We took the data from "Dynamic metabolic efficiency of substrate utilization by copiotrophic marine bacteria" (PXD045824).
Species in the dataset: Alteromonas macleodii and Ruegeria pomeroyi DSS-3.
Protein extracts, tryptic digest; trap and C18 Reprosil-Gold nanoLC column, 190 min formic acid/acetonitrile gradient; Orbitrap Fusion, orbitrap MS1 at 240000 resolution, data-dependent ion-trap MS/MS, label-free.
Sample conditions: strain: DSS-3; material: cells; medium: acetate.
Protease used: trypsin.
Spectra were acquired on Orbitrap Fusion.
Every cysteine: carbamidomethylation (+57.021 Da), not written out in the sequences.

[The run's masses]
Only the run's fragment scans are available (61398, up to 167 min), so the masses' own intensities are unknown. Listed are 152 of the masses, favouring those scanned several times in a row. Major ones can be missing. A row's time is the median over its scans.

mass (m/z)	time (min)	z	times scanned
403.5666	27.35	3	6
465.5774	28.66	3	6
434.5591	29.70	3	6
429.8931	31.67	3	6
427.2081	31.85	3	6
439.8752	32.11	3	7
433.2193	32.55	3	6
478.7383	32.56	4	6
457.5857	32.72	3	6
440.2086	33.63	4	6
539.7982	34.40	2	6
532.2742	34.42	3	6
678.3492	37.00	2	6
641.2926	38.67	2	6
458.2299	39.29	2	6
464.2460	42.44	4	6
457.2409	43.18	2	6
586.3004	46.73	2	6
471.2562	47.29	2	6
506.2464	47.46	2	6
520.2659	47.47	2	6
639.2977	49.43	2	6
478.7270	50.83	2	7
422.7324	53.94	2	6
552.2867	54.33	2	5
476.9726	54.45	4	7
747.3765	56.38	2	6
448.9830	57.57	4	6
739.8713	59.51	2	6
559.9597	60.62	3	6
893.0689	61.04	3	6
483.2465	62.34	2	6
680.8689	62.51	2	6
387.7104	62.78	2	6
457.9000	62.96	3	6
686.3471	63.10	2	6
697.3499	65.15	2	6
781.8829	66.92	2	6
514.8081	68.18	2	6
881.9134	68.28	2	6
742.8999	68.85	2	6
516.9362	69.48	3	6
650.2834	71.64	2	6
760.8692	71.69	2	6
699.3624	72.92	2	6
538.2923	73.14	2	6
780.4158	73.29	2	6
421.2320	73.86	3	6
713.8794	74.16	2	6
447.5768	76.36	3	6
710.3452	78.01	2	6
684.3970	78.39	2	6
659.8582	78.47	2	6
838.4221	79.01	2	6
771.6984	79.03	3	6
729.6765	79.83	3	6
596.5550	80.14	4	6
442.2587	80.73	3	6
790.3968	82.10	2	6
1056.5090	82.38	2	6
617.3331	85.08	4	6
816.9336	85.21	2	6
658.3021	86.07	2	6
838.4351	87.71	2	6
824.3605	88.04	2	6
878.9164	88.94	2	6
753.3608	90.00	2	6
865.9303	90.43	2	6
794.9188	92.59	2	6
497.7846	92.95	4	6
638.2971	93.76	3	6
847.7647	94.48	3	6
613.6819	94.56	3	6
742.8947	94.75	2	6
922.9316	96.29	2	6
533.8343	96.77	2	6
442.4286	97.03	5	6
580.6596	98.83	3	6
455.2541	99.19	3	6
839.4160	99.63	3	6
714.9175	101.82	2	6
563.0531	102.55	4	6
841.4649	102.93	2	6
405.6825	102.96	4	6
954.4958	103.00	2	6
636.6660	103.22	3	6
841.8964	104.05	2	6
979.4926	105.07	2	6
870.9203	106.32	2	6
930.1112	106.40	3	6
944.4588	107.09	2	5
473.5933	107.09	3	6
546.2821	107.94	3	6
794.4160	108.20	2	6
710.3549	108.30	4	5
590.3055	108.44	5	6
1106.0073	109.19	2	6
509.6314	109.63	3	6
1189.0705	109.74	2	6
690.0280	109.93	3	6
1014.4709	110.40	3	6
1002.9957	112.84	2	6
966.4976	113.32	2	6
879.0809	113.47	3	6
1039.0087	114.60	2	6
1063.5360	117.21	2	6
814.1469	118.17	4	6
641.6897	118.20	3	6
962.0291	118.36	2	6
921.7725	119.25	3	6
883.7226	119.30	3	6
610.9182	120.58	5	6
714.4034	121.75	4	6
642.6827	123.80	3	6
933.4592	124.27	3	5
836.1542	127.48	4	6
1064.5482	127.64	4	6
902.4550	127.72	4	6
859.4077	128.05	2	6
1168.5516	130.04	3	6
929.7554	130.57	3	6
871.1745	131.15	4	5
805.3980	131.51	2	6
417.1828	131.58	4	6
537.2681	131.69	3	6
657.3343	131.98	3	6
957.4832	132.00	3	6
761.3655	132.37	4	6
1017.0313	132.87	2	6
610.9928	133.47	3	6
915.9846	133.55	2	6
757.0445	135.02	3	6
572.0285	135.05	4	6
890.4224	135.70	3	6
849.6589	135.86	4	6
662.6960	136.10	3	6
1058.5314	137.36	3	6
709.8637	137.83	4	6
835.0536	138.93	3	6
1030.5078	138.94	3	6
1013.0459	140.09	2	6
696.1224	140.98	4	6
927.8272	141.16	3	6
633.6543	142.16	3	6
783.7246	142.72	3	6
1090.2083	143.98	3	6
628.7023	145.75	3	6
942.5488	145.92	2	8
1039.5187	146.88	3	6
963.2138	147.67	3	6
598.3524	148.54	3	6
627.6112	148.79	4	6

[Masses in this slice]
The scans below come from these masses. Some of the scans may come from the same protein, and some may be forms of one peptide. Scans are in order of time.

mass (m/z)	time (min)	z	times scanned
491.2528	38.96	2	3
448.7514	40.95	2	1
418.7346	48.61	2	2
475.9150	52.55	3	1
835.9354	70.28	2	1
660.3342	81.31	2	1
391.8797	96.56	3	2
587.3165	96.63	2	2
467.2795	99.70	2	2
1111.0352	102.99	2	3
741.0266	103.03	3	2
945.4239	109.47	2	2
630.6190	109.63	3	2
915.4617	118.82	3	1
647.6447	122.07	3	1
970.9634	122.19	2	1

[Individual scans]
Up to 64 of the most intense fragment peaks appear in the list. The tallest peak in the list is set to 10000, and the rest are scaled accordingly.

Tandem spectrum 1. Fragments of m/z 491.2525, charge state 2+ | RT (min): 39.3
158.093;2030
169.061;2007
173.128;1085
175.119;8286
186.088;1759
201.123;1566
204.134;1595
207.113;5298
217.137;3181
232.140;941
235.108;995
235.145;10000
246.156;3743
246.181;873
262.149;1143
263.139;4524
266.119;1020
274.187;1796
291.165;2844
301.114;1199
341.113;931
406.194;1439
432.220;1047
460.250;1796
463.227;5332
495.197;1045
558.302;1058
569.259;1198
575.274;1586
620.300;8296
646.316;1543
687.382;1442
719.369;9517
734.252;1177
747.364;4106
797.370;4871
Ions assigned: 175.119 [y(1) +R]; 246.156 [y(2) +A]; 432.220 [y(4) +GE]; 620.300 [y(6) +TS]; 719.369 [y(7) +V]; 263.139 [b(2) +VY]; 158.093 [y(1)-NH3]; 235.145 [a(2)]; 173.128 [VT-CO internal]; 201.123 [VT internal]
Sequences that fit:
1. VYVTSGEAR (prob. 0.99)
Another precursor seems to contribute: GQDLYDSGK [z=2] - 186.088 [b(2)]; 204.134 [y(2)]; 291.165 [y(3)]; 301.114 [b(3)]; 406.194 [y(4)]; 569.259 [y(5)]; 797.370 [y(7)]

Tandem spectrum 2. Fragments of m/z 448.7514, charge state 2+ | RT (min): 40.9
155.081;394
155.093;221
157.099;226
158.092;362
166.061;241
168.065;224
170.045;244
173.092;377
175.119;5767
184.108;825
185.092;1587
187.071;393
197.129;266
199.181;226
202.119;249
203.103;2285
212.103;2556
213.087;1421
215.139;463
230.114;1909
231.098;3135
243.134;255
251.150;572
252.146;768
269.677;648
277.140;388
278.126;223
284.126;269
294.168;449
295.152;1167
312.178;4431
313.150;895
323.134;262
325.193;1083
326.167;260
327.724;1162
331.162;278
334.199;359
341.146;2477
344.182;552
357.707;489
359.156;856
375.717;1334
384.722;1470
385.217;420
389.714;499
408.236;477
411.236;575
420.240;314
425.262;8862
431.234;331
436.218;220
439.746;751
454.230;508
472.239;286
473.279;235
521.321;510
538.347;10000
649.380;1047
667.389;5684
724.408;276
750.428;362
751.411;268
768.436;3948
Ions assigned: 175.119 [y(1) +R]; 312.178 [y(2) +H]; 425.262 [y(3) +I]; 538.347 [y(4) +I]; 269.677 [y(4) 2+]; 667.389 [y(5) +E]; 334.199 [y(5) 2+]; 768.436 [y(6) +T]; 384.722 [y(6) 2+]; 420.240 [y(7) 2+ +A]; 230.114 [b(3) +GAT]; 359.156 [b(4) +E]; 472.239 [b(5) +I]; 158.092 [y(1)-NH3]; 294.168 [y(2)-H2O]; 295.152 [y(2)-NH3]; 408.236 [y(3)-NH3]; 521.321 [y(4)-NH3]; 649.380 [y(5)-H2O]; 325.193 [y(5)-H2O 2+]; 750.428 [y(6)-H2O]; 751.411 [y(6)-NH3]; 375.717 [y(6)-H2O 2+]; 411.236 [y(7)-H2O 2+]; 212.103 [b(3)-H2O]; 341.146 [b(4)-H2O]; 454.230 [b(5)-H2O]; 202.119 [a(3)]; 331.162 [a(4)]; 439.746 [parent-H2O 2+]; 155.081 [AT-H2O internal]; 173.092 [AT internal]; 203.103 [TE-CO internal]; 213.087 [TE-H2O internal]; 215.139 [EI-CO internal]; 231.098 [TE internal]; 243.134 [EI internal]; 251.150 [IH internal]; 344.182 [TEI internal]
Sequences that fit:
1. GATEIIHR (prob. 0.99)

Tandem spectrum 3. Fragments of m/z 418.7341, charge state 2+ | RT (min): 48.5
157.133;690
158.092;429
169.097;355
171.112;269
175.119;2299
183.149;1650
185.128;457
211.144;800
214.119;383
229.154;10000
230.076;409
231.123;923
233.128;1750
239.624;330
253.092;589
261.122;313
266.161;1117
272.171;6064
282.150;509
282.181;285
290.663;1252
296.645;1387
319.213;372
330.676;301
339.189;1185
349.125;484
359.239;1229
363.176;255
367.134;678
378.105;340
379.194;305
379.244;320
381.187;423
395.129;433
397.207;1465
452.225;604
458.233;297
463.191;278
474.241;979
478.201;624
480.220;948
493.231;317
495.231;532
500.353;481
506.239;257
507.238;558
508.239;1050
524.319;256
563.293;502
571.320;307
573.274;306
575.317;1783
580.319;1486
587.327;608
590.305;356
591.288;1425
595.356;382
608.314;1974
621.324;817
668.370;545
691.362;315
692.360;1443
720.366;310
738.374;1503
Ions assigned: 229.154 [y(2) +PL]; 266.161 [b(2) +KH]; 381.187 [b(3) +D]; 495.231 [b(4) +N]; 608.314 [b(5) +I]; 211.144 [y(2)-H2O]; 363.176 [b(3)-H2O]; 478.201 [b(4)-NH3]; 590.305 [b(5)-H2O]; 591.288 [b(5)-NH3]; 580.319 [a(5)]; 367.134 [HDN internal]; 480.220 [HDNI internal]
Sequences that fit:
1. KHDNIPL (prob. 0.90)
Another precursor seems to contribute: KPALNAAIANNR [z=3] - 175.119 [y(1)]; 474.241 [y(4)]; 524.319 [b(5)]; 587.327 [y(5)]; 595.356 [b(6)]

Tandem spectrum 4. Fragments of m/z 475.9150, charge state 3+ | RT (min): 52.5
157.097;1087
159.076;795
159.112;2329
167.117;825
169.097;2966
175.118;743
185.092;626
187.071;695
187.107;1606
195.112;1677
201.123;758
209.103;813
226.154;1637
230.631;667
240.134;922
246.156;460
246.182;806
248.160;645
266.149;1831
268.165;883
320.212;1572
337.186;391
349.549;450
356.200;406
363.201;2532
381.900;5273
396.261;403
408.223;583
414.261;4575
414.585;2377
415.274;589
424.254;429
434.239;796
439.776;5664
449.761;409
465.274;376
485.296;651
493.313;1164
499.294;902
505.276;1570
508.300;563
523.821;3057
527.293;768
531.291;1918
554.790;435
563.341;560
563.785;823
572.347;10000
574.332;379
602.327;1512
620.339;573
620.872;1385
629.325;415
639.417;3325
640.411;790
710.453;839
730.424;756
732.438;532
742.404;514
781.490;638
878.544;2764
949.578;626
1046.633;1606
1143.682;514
Ions assigned: 248.160 [y(2) +TK]; 527.293 [y(5) +AAH]; 620.339 [y(12) 2+]; 187.071 [b(2) +AD]; 554.790 [y(11)-H2O 2+]; 159.076 [a(2)]
Sequences that fit:
1. ADLGDADKIAAHTK (prob. 0.60)
2. something else (prob. 0.40)
Another precursor seems to contribute: VSPPPAPAAPKPAVK [z=3] - 187.107 [b(2)]; 246.182 [y(2)]; 639.417 [y(6)]; 710.453 [y(7)]; 781.490 [y(8)]; 878.544 [y(9)]; 949.578 [y(10)]; 1046.633 [y(11)]; 1143.682 [y(12)]

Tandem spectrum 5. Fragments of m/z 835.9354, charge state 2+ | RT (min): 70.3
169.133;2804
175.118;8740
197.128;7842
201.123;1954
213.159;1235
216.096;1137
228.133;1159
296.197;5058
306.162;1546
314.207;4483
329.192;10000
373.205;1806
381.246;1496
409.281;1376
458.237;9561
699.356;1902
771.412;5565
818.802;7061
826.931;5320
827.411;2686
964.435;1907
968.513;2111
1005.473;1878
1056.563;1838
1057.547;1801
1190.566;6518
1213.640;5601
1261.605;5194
Ions assigned: 175.118 [y(1) +R]; 329.192 [y(3) +PG]; 458.237 [y(4) +E]; 964.435 [y(8)]; 771.412 [y(13) 2+]; 1213.640 [b(10)]; 826.931 [parent-H2O 2+]; 827.411 [parent-NH3 2+]; 169.133 [PV-CO internal]; 197.128 [PV internal]
Sequences that fit:
1. EKPPVRPFFDEPGR (prob. 0.90)

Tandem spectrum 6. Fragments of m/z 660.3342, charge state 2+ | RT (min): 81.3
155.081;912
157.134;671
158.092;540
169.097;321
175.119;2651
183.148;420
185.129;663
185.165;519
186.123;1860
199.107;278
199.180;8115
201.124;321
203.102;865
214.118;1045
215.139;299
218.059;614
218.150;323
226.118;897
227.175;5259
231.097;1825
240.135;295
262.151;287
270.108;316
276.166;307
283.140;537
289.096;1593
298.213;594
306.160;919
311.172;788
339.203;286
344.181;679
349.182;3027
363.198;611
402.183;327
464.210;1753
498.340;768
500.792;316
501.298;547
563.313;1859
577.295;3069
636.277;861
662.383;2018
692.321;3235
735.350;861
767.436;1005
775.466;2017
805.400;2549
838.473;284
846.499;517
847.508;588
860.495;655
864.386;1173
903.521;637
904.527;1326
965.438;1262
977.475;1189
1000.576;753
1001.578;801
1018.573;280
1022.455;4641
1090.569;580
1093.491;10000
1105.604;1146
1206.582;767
Ions assigned: 175.119 [y(1) +R]; 262.151 [y(2) +S]; 349.182 [y(3) +S]; 464.210 [y(4) +D]; 577.295 [y(5) +I]; 692.321 [y(6) +D]; 805.400 [y(7) +L]; 965.438 [y(8) +C]; 1022.455 [y(9) +G]; 1093.491 [y(10) +A]; 1206.582 [y(11) +L]; 227.175 [b(2) +IL]; 298.213 [b(3) +A]; 158.092 [y(1)-NH3]; 199.180 [a(2)]; 157.134 [LA-CO internal]; 185.129 [LA internal]; 218.059 [GC internal]; 289.096 [AGC internal]; 402.183 [LAGC internal]
Sequences that fit:
1. ILAGCLDIDSSR (prob. 0.99)

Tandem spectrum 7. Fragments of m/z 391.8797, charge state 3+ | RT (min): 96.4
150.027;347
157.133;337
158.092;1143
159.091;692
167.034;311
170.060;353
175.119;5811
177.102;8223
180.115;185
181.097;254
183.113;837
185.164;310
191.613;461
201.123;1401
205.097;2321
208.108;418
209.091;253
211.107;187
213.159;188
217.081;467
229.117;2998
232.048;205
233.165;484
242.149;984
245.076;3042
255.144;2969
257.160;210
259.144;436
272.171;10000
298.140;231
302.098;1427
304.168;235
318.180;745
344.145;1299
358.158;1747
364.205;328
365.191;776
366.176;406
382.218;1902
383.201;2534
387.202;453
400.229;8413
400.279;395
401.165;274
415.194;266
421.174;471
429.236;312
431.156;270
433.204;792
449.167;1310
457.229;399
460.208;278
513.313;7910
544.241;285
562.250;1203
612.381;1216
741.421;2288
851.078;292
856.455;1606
Ions assigned: 175.119 [y(1) +R]; 272.171 [y(2) +P]; 400.229 [y(3) +Q]; 513.313 [y(4) +I]; 257.160 [y(4) 2+]; 612.381 [y(5) +V]; 741.421 [y(6) +E]; 856.455 [y(7) +D]; 205.097 [b(2) +GF]; 318.180 [b(3) +I]; 433.204 [b(4) +D]; 562.250 [b(5) +E]; 158.092 [y(1)-NH3]; 255.144 [y(2)-NH3]; 382.218 [y(3)-H2O]; 383.201 [y(3)-NH3]; 415.194 [b(4)-H2O]; 544.241 [b(5)-H2O]; 177.102 [a(2)]; 185.164 [VI-CO internal]; 201.123 [ID-CO internal]; 213.159 [VI internal]; 217.081 [DE-CO internal]; 229.117 [ID internal]; 242.149 [IQ internal]; 245.076 [DE internal]; 344.145 [DEV internal]; 358.158 [IDE internal]; 457.229 [IDEV internal]
Sequences that fit:
1. GFIDEVIQPR (prob. 0.99)

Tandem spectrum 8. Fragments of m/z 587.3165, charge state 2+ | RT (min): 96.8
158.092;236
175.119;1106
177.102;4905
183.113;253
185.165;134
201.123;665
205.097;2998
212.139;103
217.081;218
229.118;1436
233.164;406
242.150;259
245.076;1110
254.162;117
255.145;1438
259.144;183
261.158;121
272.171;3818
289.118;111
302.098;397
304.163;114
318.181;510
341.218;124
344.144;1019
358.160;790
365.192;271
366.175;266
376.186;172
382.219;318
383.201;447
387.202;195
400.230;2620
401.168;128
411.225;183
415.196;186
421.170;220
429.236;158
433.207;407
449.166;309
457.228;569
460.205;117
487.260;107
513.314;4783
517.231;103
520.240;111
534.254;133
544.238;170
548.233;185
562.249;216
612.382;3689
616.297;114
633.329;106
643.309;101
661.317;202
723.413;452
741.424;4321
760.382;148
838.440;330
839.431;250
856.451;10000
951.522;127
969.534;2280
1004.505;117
The same neutral mass as scan 7, in a different charge state and at about the same time. Shared peaks include that scan's b(5), y(1), y(2), y(3), y(4), y(5), y(6) and y(7).
Ions assigned: 175.119 [y(1) +R]; 272.171 [y(2) +P]; 400.230 [y(3) +Q]; 513.314 [y(4) +I]; 612.382 [y(5) +V]; 741.424 [y(6) +E]; 856.451 [y(7) +D]; 969.534 [y(8) +I]; 205.097 [b(2) +GF]; 318.181 [b(3) +I]; 433.207 [b(4) +D]; 562.249 [b(5) +E]; 661.317 [b(6) +V]; 158.092 [y(1)-NH3]; 254.162 [y(2)-H2O]; 255.145 [y(2)-NH3]; 382.219 [y(3)-H2O]; 383.201 [y(3)-NH3]; 723.413 [y(6)-H2O]; 838.440 [y(7)-H2O]; 839.431 [y(7)-NH3]; 951.522 [y(8)-H2O]; 415.196 [b(4)-H2O]; 544.238 [b(5)-H2O]; 643.309 [b(6)-H2O]; 177.102 [a(2)]; 534.254 [a(5)]; 201.123 [ID-CO internal]; 217.081 [DE-CO internal]; 229.118 [ID internal]; 233.164 [FI-CO internal]; 242.150 [IQ internal]; 245.076 [DE internal]; 261.158 [FI internal]; 341.218 [VIQ internal]; 344.144 [DEV internal]; 358.160 [IDE internal]; 376.186 [FID internal]; 457.228 [IDEV internal]
Sequences that fit:
1. GFIDEVIQPR (prob. 0.99)

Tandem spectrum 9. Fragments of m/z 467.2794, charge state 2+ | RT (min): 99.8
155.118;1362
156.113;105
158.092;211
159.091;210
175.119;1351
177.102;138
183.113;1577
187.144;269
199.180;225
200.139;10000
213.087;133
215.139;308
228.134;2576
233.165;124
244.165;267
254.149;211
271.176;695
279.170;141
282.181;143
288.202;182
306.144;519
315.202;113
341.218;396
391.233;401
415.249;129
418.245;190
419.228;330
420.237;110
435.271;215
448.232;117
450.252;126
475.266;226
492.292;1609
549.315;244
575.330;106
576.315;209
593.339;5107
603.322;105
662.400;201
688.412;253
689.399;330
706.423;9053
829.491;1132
Ions assigned: 175.119 [y(1) +R]; 288.202 [y(2) +I]; 435.271 [y(3) +F]; 492.292 [y(4) +G]; 593.339 [y(5) +T]; 706.423 [y(6) +I]; 228.134 [b(2) +NI]; 341.218 [b(3) +I]; 158.092 [y(1)-NH3]; 271.176 [y(2)-NH3]; 418.245 [y(3)-NH3]; 475.266 [y(4)-NH3]; 575.330 [y(5)-H2O]; 576.315 [y(5)-NH3]; 688.412 [y(6)-H2O]; 689.399 [y(6)-NH3]; 200.139 [a(2)]; 187.144 [IT-CO internal]; 215.139 [IT internal]; 306.144 [TGF internal]; 419.228 [ITGF internal]
Sequences that fit:
1. NIITGFIR (prob. 0.99)

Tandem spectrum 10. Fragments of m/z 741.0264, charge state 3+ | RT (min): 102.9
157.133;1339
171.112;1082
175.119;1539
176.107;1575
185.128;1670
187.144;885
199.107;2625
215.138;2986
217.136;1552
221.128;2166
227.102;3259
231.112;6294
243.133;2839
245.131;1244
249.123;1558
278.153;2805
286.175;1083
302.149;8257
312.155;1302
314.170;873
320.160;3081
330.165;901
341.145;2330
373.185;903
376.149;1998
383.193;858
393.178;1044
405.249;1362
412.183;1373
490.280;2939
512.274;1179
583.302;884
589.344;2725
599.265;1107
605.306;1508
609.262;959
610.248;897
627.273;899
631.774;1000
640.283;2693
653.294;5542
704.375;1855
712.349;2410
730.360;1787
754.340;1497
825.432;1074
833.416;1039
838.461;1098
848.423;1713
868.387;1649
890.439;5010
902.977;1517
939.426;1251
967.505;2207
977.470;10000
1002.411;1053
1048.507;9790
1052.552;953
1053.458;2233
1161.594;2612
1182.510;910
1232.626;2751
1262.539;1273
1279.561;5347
Ions assigned: 278.153 [y(2) +MK]; 393.178 [y(3) +D]; 653.294 [y(5) +PY]; 754.340 [y(6) +T]; 868.387 [y(7) +N]; 939.426 [y(8) +A]; 1053.458 [y(9) +N]; 1182.510 [y(10) +E]; 1279.561 [y(11) +P]; 640.283 [y(11) 2+]; 243.133 [b(2) +IE]; 314.170 [b(3) +A]; 730.360 [b(7)]; 376.149 [y(3)-NH3]; 1262.539 [y(11)-NH3]; 631.774 [y(11)-NH3 2+]; 383.193 [b(4)-H2O]; 712.349 [b(7)-H2O]; 825.432 [b(8)-H2O]; 215.138 [a(2)]; 286.175 [a(3)]; 312.155 [LDT-H2O internal]; 330.165 [LDT internal]; 341.145 [PEN internal]; 412.183 [PENA internal]; 627.273 [PENANT internal]
Sequences that fit:
1. IEASLDTLVPENANTPYDMK (prob. 0.99)
Another precursor seems to contribute: FTALASGEVDMLAR [z=2] - 175.119 [y(1)]; 249.123 [b(2)]; 320.160 [b(3)]; 490.280 [y(4)]; 605.306 [y(5)]; 704.375 [y(6)]; 833.416 [y(7)]; 890.439 [y(8)]; 977.470 [y(9)]; 1048.507 [y(10)]; 1161.594 [y(11)]; 1232.626 [y(12)]

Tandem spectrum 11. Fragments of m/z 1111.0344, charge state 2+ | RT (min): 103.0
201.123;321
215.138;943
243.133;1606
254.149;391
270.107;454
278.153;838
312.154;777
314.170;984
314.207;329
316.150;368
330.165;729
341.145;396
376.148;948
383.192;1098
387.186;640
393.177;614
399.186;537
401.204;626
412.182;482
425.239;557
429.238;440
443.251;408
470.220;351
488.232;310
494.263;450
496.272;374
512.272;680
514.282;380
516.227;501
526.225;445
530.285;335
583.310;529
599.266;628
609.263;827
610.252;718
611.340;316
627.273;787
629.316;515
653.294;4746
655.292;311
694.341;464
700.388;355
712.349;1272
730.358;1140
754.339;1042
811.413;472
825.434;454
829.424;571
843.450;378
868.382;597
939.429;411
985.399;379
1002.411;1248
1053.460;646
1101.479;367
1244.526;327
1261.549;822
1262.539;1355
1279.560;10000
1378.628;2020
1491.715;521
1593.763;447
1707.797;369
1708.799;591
The same neutral mass as scan 10, in a different charge state and at about the same time. The peaks in common include that scan's y(2), y(3), y(5), y(6), y(7), y(8), y(9) and y(11).
Ions assigned: 278.153 [y(2) +MK]; 393.177 [y(3) +D]; 653.294 [y(5) +PY]; 754.339 [y(6) +T]; 868.382 [y(7) +N]; 939.429 [y(8) +A]; 1053.460 [y(9) +N]; 1279.560 [y(11) +PE]; 1378.628 [y(12) +V]; 1491.715 [y(13) +L]; 1707.797 [y(15) +DT]; 243.133 [b(2) +IE]; 314.170 [b(3) +A]; 401.204 [b(4) +S]; 514.282 [b(5) +L]; 629.316 [b(6) +D]; 730.358 [b(7) +T]; 843.450 [b(8) +L]; 376.148 [y(3)-NH3]; 1261.549 [y(11)-H2O]; 1262.539 [y(11)-NH3]; 383.192 [b(4)-H2O]; 496.272 [b(5)-H2O]; 712.349 [b(7)-H2O]; 825.434 [b(8)-H2O]; 215.138 [a(2)]; 201.123 [SL internal]; 312.154 [LDT-H2O internal]; 314.207 [TLV internal]; 316.150 [SLD internal]; 330.165 [LDT internal]; 341.145 [PEN internal]; 387.186 [ASLD internal]; 412.182 [PENA internal]; 443.251 [LDTL internal]; 526.225 [PENAN internal]; 627.273 [PENANT internal]; 1708.799 [y(15) isotope]
Sequences that fit:
1. IEASLDTLVPENANTPYDMK (prob. 0.99)

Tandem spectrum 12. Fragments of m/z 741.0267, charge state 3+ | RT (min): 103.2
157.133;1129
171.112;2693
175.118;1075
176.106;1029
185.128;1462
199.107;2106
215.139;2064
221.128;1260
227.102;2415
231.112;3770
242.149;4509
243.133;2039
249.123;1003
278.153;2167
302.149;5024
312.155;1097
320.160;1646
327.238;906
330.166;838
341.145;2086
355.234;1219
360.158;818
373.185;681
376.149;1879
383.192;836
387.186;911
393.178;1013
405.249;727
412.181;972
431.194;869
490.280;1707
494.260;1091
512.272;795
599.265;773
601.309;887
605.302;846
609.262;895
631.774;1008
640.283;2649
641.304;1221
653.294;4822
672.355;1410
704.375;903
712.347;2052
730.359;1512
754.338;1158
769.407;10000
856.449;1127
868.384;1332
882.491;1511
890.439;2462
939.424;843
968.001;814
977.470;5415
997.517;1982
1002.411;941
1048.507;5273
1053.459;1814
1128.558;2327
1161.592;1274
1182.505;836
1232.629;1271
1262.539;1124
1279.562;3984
Same precursor as scan 10 and at about the same time. Shared peaks include that scan's y(5), y(6), y(7), y(8), y(9), y(10), y(11) and y(11) 2+.
Ions assigned: 278.153 [y(2) +MK]; 393.178 [y(3) +D]; 653.294 [y(5) +PY]; 754.338 [y(6) +T]; 868.384 [y(7) +N]; 939.424 [y(8) +A]; 1053.459 [y(9) +N]; 1182.505 [y(10) +E]; 1279.562 [y(11) +P]; 640.283 [y(11) 2+]; 243.133 [b(2) +IE]; 730.359 [b(7)]; 376.149 [y(3)-NH3]; 1262.539 [y(11)-NH3]; 631.774 [y(11)-NH3 2+]; 383.192 [b(4)-H2O]; 712.347 [b(7)-H2O]; 215.139 [a(2)]; 312.155 [LDT-H2O internal]; 330.166 [LDT internal]; 341.145 [PEN internal]; 387.186 [ASLD internal]; 412.181 [PENA internal]
Sequences that fit:
1. IEASLDTLVPENANTPYDMK (prob. 0.98)
Another precursor seems to contribute: AVALMDLPPGLEEK [z=2] - 171.112 [b(2)]; 242.149 [b(3)]; 355.234 [b(4)]; 672.355 [y(6)]; 769.407 [y(7)]; 882.491 [y(8)]; 997.517 [y(9)]; 1128.558 [y(10)]

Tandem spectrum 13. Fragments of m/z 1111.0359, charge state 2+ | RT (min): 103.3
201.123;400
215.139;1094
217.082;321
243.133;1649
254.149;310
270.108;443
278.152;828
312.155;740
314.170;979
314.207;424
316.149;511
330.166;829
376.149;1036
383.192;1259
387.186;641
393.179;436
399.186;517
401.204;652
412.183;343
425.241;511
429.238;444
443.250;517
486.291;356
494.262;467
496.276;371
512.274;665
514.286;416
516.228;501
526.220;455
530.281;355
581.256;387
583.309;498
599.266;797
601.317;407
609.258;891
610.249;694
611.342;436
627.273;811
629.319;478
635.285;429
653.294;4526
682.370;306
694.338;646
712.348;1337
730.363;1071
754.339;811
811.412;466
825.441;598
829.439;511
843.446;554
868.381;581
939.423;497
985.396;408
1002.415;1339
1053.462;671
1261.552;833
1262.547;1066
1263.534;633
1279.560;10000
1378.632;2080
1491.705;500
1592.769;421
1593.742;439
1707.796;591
Same neutral mass as scan 10, at another charge and at about the same time. Recurring here: that scan's y(2), y(3), y(5), y(6), y(7), y(8), y(9) and y(11).
Ions assigned: 278.152 [y(2) +MK]; 393.179 [y(3) +D]; 653.294 [y(5) +PY]; 754.339 [y(6) +T]; 868.381 [y(7) +N]; 939.423 [y(8) +A]; 1053.462 [y(9) +N]; 1279.560 [y(11) +PE]; 1378.632 [y(12) +V]; 1491.705 [y(13) +L]; 1592.769 [y(14) +T]; 1707.796 [y(15) +D]; 243.133 [b(2) +IE]; 314.170 [b(3) +A]; 401.204 [b(4) +S]; 514.286 [b(5) +L]; 629.319 [b(6) +D]; 730.363 [b(7) +T]; 843.446 [b(8) +L]; 376.149 [y(3)-NH3]; 635.285 [y(5)-H2O]; 1261.552 [y(11)-H2O]; 1262.547 [y(11)-NH3]; 383.192 [b(4)-H2O]; 496.276 [b(5)-H2O]; 712.348 [b(7)-H2O]; 825.441 [b(8)-H2O]; 215.139 [a(2)]; 486.291 [a(5)]; 601.317 [a(6)]; 201.123 [SL internal]; 217.082 [DT internal]; 312.155 [LDT-H2O internal]; 314.207 [TLV internal]; 316.149 [SLD internal]; 330.166 [LDT internal]; 387.186 [ASLD internal]; 412.183 [PENA internal]; 443.250 [LDTL internal]; 526.220 [PENAN internal]; 627.273 [PENANT internal]
Sequences that fit:
1. IEASLDTLVPENANTPYDMK (prob. 0.99)

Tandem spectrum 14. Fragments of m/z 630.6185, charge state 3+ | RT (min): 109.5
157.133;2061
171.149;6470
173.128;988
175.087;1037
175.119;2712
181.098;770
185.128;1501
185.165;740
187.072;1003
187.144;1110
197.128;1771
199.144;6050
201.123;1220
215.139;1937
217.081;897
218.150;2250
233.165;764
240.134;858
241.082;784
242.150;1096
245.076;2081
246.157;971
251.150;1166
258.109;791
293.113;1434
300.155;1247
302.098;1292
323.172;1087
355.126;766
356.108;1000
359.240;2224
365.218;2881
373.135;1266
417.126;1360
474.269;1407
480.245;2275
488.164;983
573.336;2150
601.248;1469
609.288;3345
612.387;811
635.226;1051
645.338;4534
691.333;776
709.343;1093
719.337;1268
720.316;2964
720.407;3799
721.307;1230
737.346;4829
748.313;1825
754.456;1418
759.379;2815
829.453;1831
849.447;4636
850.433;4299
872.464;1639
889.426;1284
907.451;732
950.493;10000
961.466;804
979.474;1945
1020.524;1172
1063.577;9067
Ions assigned: 218.150 [y(2) +AK]; 365.218 [y(3) +F]; 480.245 [y(4) +D]; 609.288 [y(5) +E]; 737.346 [y(6) +Q]; 850.433 [y(7) +I]; 979.474 [y(8) +E]; 185.128 [b(2) +IA]; 300.155 [b(3) +D]; 601.248 [b(6) +EGD]; 748.313 [b(7) +F]; 201.123 [y(2)-NH3]; 719.337 [y(6)-H2O]; 720.316 [y(6)-NH3]; 961.466 [y(8)-H2O]; 157.133 [a(2)]; 302.098 [DEG internal]; 355.126 [QED-H2O internal]; 373.135 [QED internal]; 417.126 [DEGD internal]
Sequences that fit:
1. IADEGDFYEIQEDFAK (prob. 0.99)
Another precursor seems to contribute: VVITEFVDIAR [z=2] - 175.119 [y(1)]; 199.144 [b(2)]; 246.157 [y(2)]; 359.240 [y(3)]; 474.269 [y(4)]; 573.336 [y(5)]; 720.407 [y(6)]; 849.447 [y(7)]; 950.493 [y(8)]; 1063.577 [y(9)]

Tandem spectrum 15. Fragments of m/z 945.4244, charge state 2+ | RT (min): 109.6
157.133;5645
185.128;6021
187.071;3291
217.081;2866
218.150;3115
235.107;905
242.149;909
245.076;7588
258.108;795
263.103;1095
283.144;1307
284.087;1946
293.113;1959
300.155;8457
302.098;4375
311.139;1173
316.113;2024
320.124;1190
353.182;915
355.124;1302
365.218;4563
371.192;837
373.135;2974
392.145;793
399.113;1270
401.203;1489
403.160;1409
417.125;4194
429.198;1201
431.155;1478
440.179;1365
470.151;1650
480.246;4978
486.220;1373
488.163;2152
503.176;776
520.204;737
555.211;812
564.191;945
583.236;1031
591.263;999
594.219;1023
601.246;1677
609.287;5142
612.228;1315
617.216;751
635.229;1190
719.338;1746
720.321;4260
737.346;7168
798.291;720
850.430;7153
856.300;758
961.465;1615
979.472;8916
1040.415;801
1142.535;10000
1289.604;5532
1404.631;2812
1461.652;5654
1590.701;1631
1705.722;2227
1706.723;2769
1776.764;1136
The same neutral mass as scan 14, in a different charge state and at about the same time. Recurring here: scan 14's b(6), y(2), y(3), y(4), y(5), y(6), y(7) and y(8).
Ions assigned: 218.150 [y(2) +AK]; 365.218 [y(3) +F]; 480.246 [y(4) +D]; 609.287 [y(5) +E]; 737.346 [y(6) +Q]; 850.430 [y(7) +I]; 979.472 [y(8) +E]; 1142.535 [y(9) +Y]; 1289.604 [y(10) +F]; 1404.631 [y(11) +D]; 1461.652 [y(12) +G]; 1590.701 [y(13) +E]; 1705.722 [y(14) +D]; 1776.764 [y(15) +A]; 185.128 [b(2) +IA]; 300.155 [b(3) +D]; 429.198 [b(4) +E]; 486.220 [b(5) +G]; 601.246 [b(6) +D]; 1040.415 [b(9) +FYE]; 719.338 [y(6)-H2O]; 720.321 [y(6)-NH3]; 961.465 [y(8)-H2O]; 583.236 [b(6)-H2O]; 157.133 [a(2)]; 401.203 [a(4)]; 187.071 [AD internal]; 217.081 [DE-CO internal]; 235.107 [DF-CO internal]; 242.149 [IQ internal]; 245.076 [DE internal]; 258.108 [QE internal]; 263.103 [DF internal]; 283.144 [FY-CO internal]; 284.087 [DEG-H2O internal]; 293.113 [YE internal]; 302.098 [DEG internal]; 311.139 [FY internal]; 316.113 [ADE internal]; 320.124 [GDF internal]; 353.182 [EIQ-H2O internal]; 355.124 [QED-H2O internal]; 371.192 [EIQ internal]; 373.135 [QED internal]; 392.145 [EDF internal]; 417.125 [DEGD internal]; 440.179 [FYE internal]; 520.204 [QEDF internal]; 555.211 [DFYE internal]; 1706.723 [y(14) isotope]
Sequences that fit:
1. IADEGDFYEIQEDFAK (prob. 0.99)

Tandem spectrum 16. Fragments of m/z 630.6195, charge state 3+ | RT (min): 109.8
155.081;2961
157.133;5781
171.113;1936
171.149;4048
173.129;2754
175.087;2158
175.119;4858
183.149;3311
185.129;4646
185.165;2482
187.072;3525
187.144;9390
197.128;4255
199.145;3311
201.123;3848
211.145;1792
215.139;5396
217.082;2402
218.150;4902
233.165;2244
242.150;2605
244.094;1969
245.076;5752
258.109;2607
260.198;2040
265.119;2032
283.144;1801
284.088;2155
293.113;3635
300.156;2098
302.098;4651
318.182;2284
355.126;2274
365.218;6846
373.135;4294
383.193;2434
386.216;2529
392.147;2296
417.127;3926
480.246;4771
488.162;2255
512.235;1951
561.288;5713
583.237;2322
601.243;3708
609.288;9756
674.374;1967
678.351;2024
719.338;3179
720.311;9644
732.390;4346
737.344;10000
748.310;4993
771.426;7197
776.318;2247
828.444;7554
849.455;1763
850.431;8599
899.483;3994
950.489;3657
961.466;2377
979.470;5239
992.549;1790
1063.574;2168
The same neutral mass as scan 15, at another charge and at about the same time. The peaks in common include scan 15's b(6), y(2), y(3), y(4), y(5), y(6), y(7) and y(8).
Ions assigned: 218.150 [y(2) +AK]; 365.218 [y(3) +F]; 480.246 [y(4) +D]; 609.288 [y(5) +E]; 737.344 [y(6) +Q]; 850.431 [y(7) +I]; 979.470 [y(8) +E]; 185.129 [b(2) +IA]; 300.156 [b(3) +D]; 601.243 [b(6) +EGD]; 748.310 [b(7) +F]; 201.123 [y(2)-NH3]; 719.338 [y(6)-H2O]; 961.466 [y(8)-H2O]; 583.237 [b(6)-H2O]; 157.133 [a(2)]; 284.088 [DEG-H2O internal]; 302.098 [DEG internal]; 355.126 [QED-H2O internal]; 373.135 [QED internal]; 392.147 [EDF internal]; 417.127 [DEGD internal]
Sequences that fit:
1. IADEGDFYEIQEDFAK (prob. 0.99)

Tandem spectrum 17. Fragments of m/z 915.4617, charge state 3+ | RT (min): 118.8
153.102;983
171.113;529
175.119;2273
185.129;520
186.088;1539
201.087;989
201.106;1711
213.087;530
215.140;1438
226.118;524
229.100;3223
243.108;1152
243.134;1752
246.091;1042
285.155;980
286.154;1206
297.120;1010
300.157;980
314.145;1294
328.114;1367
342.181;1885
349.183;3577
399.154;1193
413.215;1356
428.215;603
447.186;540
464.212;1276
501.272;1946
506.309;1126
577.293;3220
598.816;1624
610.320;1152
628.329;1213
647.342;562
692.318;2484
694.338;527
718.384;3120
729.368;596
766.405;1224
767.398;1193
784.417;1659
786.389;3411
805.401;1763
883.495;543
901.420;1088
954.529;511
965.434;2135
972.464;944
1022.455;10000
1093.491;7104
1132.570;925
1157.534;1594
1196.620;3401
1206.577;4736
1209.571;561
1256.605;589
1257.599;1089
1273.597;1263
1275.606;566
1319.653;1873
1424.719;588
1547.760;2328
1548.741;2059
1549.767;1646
Ions assigned: 175.119 [y(1) +R]; 349.183 [y(3) +SS]; 464.212 [y(4) +D]; 577.293 [y(5) +I]; 692.318 [y(6) +D]; 805.401 [y(7) +L]; 965.434 [y(8) +C]; 1022.455 [y(9) +G]; 1093.491 [y(10) +A]; 1206.577 [y(11) +L]; 1319.653 [y(12) +I]; 1547.760 [y(14) +PM]; 243.134 [b(2) +LE]; 300.157 [b(3) +G]; 428.215 [b(4) +Q]; 628.329 [b(6) +TV]; 784.417 [b(8) +GV]; 883.495 [b(9) +V]; 954.529 [b(10) +A]; 1196.620 [b(12) +NQ]; 1424.719 [b(14) +PM]; 447.186 [y(4)-NH3]; 610.320 [b(6)-H2O]; 766.405 [b(8)-H2O]; 767.398 [b(8)-NH3]; 215.140 [a(2)]; 171.113 [VA internal]; 185.129 [LA internal]; 186.088 [GQ internal]; 201.106 [PM-CO internal]; 226.118 [QP internal]; 229.100 [PM internal]; 243.108 [NQ internal]; 285.155 [VAN internal]; 314.145 [ANQ internal]; 413.215 [VANQ internal]
Sequences that fit:
1. LEGQTVGVVANQPMILAGCLDIDSSR as its M+1 isotope (prob. 0.99)

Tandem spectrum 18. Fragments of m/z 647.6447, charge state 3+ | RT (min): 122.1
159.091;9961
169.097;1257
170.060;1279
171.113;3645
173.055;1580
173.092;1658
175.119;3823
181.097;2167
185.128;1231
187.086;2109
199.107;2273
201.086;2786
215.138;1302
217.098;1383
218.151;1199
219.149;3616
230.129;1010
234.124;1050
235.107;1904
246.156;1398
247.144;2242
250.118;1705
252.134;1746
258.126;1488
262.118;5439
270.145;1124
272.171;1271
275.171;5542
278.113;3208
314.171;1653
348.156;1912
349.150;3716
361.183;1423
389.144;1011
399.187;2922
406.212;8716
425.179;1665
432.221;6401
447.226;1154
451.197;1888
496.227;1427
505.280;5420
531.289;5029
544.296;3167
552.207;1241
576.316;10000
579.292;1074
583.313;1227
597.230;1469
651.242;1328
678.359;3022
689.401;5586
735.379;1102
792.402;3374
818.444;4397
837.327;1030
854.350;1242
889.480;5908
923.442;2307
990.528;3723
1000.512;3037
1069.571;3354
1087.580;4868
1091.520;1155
Ions assigned: 218.151 [y(2) +AK]; 275.171 [y(3) +G]; 406.212 [y(4) +M]; 505.280 [y(5) +V]; 576.316 [y(6) +A]; 689.401 [y(7) +I]; 818.444 [y(8) +E]; 889.480 [y(9) +A]; 990.528 [y(10) +T]; 1087.580 [y(11) +P]; 544.296 [y(11) 2+]; 173.055 [b(2) +GD]; 597.230 [b(5) +FNY]; 854.350 [b(7) +AW]; 1069.571 [y(11)-H2O]; 651.242 [b(6)-NH3]; 837.327 [b(7)-NH3]; 171.113 [AV internal]; 173.092 [TA internal]; 181.097 [PT-H2O internal]; 185.128 [IA internal]; 199.107 [PT internal]; 201.086 [AE internal]; 230.129 [AW-CO internal]; 234.124 [FN-CO internal]; 235.107 [YA internal]; 250.118 [NY-CO internal]; 252.134 [PTA-H2O internal]; 258.126 [AW internal]; 262.118 [FN internal]; 270.145 [PTA internal]; 278.113 [NY internal]; 314.171 [AEI internal]; 349.150 [NYA internal]; 399.187 [PTAE internal]; 425.179 [FNY internal]; 159.091 [Imm-W]
Sequences that fit:
1. GDFNYAWPTAEIAVMGAK (prob. 0.99)
Another precursor seems to contribute: LQFDMSAETDAGVAFDAR [z=3] - 175.119 [y(1)]; 246.156 [y(2)]; 361.183 [y(3)]; 579.292 [y(5)]; 678.359 [y(6)]; 735.379 [y(7)]

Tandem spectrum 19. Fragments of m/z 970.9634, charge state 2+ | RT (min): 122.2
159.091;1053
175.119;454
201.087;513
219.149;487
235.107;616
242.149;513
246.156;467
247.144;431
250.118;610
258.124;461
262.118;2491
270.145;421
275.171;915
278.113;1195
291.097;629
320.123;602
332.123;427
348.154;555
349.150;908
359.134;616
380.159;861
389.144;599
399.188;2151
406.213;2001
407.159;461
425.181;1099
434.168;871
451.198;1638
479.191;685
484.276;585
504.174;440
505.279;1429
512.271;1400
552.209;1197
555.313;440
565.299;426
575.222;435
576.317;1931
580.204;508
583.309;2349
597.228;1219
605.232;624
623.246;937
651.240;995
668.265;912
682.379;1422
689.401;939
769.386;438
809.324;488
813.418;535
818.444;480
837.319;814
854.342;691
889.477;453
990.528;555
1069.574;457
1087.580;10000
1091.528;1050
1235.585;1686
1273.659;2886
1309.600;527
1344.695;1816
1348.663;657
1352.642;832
The same neutral mass as scan 18, at another charge and at about the same time. The peaks in common include scan 18's y(4), y(5), y(6), y(7), y(8), y(9), y(10) and y(11).
Ions assigned: 275.171 [y(3) +GAK]; 406.213 [y(4) +M]; 505.279 [y(5) +V]; 576.317 [y(6) +A]; 689.401 [y(7) +I]; 818.444 [y(8) +E]; 889.477 [y(9) +A]; 990.528 [y(10) +T]; 1087.580 [y(11) +P]; 1273.659 [y(12) +W]; 1344.695 [y(13) +A]; 320.123 [b(3) +GDF]; 434.168 [b(4) +N]; 597.228 [b(5) +Y]; 668.265 [b(6) +A]; 854.342 [b(7) +W]; 1069.574 [y(11)-H2O]; 580.204 [b(5)-NH3]; 651.240 [b(6)-NH3]; 837.319 [b(7)-NH3]; 201.087 [AE internal]; 235.107 [YA internal]; 250.118 [NY-CO internal]; 258.124 [AW internal]; 262.118 [FN internal]; 270.145 [PTA internal]; 278.113 [NY internal]; 349.150 [NYA internal]; 399.188 [PTAE internal]; 425.181 [FNY internal]; 512.271 [PTAEI internal]; 583.309 [PTAEIA internal]; 159.091 [Imm-W]
Sequences that fit:
1. GDFNYAWPTAEIAVMGAK (prob. 0.99)

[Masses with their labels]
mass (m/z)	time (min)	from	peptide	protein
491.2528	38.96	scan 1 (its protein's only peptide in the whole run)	VYVTSGEAR	Uncharacterized protein (Q5LMJ8) (rests on one peptide)
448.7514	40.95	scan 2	GATEIIHR	pccB
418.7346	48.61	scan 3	KHDNIPL	pccB
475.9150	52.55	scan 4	ADLGDADKIAAHTK (uncertain)	pccB, if the peptide is right
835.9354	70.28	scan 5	EKPPVRPFFDEPGR	pccB
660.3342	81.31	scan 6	ILAGCLDIDSSR	pccB
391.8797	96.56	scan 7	GFIDEVIQPR	pccB
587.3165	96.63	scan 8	GFIDEVIQPR	pccB
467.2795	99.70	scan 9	NIITGFIR	pccB
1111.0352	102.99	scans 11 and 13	IEASLDTLVPENANTPYDMK	pccB
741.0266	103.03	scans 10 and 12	IEASLDTLVPENANTPYDMK	pccB
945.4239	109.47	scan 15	IADEGDFYEIQEDFAK	pccB
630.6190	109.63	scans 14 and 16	IADEGDFYEIQEDFAK	pccB
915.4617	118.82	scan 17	LEGQTVGVVANQPMILAGCLDIDSSR as its M+1 isotope	pccB
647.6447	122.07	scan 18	GDFNYAWPTAEIAVMGAK	pccB
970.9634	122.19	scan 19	GDFNYAWPTAEIAVMGAK	pccB

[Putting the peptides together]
- Scans 2, 3, 5, 6, 7, 8, 9, 10, 11, 12, 13, 14, 15, 16, 17, 18 and 19: 10 peptides of Propionyl-CoA carboxylase beta chain (pccB, Q5LUG0). These scans cover residues 251-284, 290-339, 416-441, 471-480 and 504-510 of its 510 residues. Scan 4 may belong here too.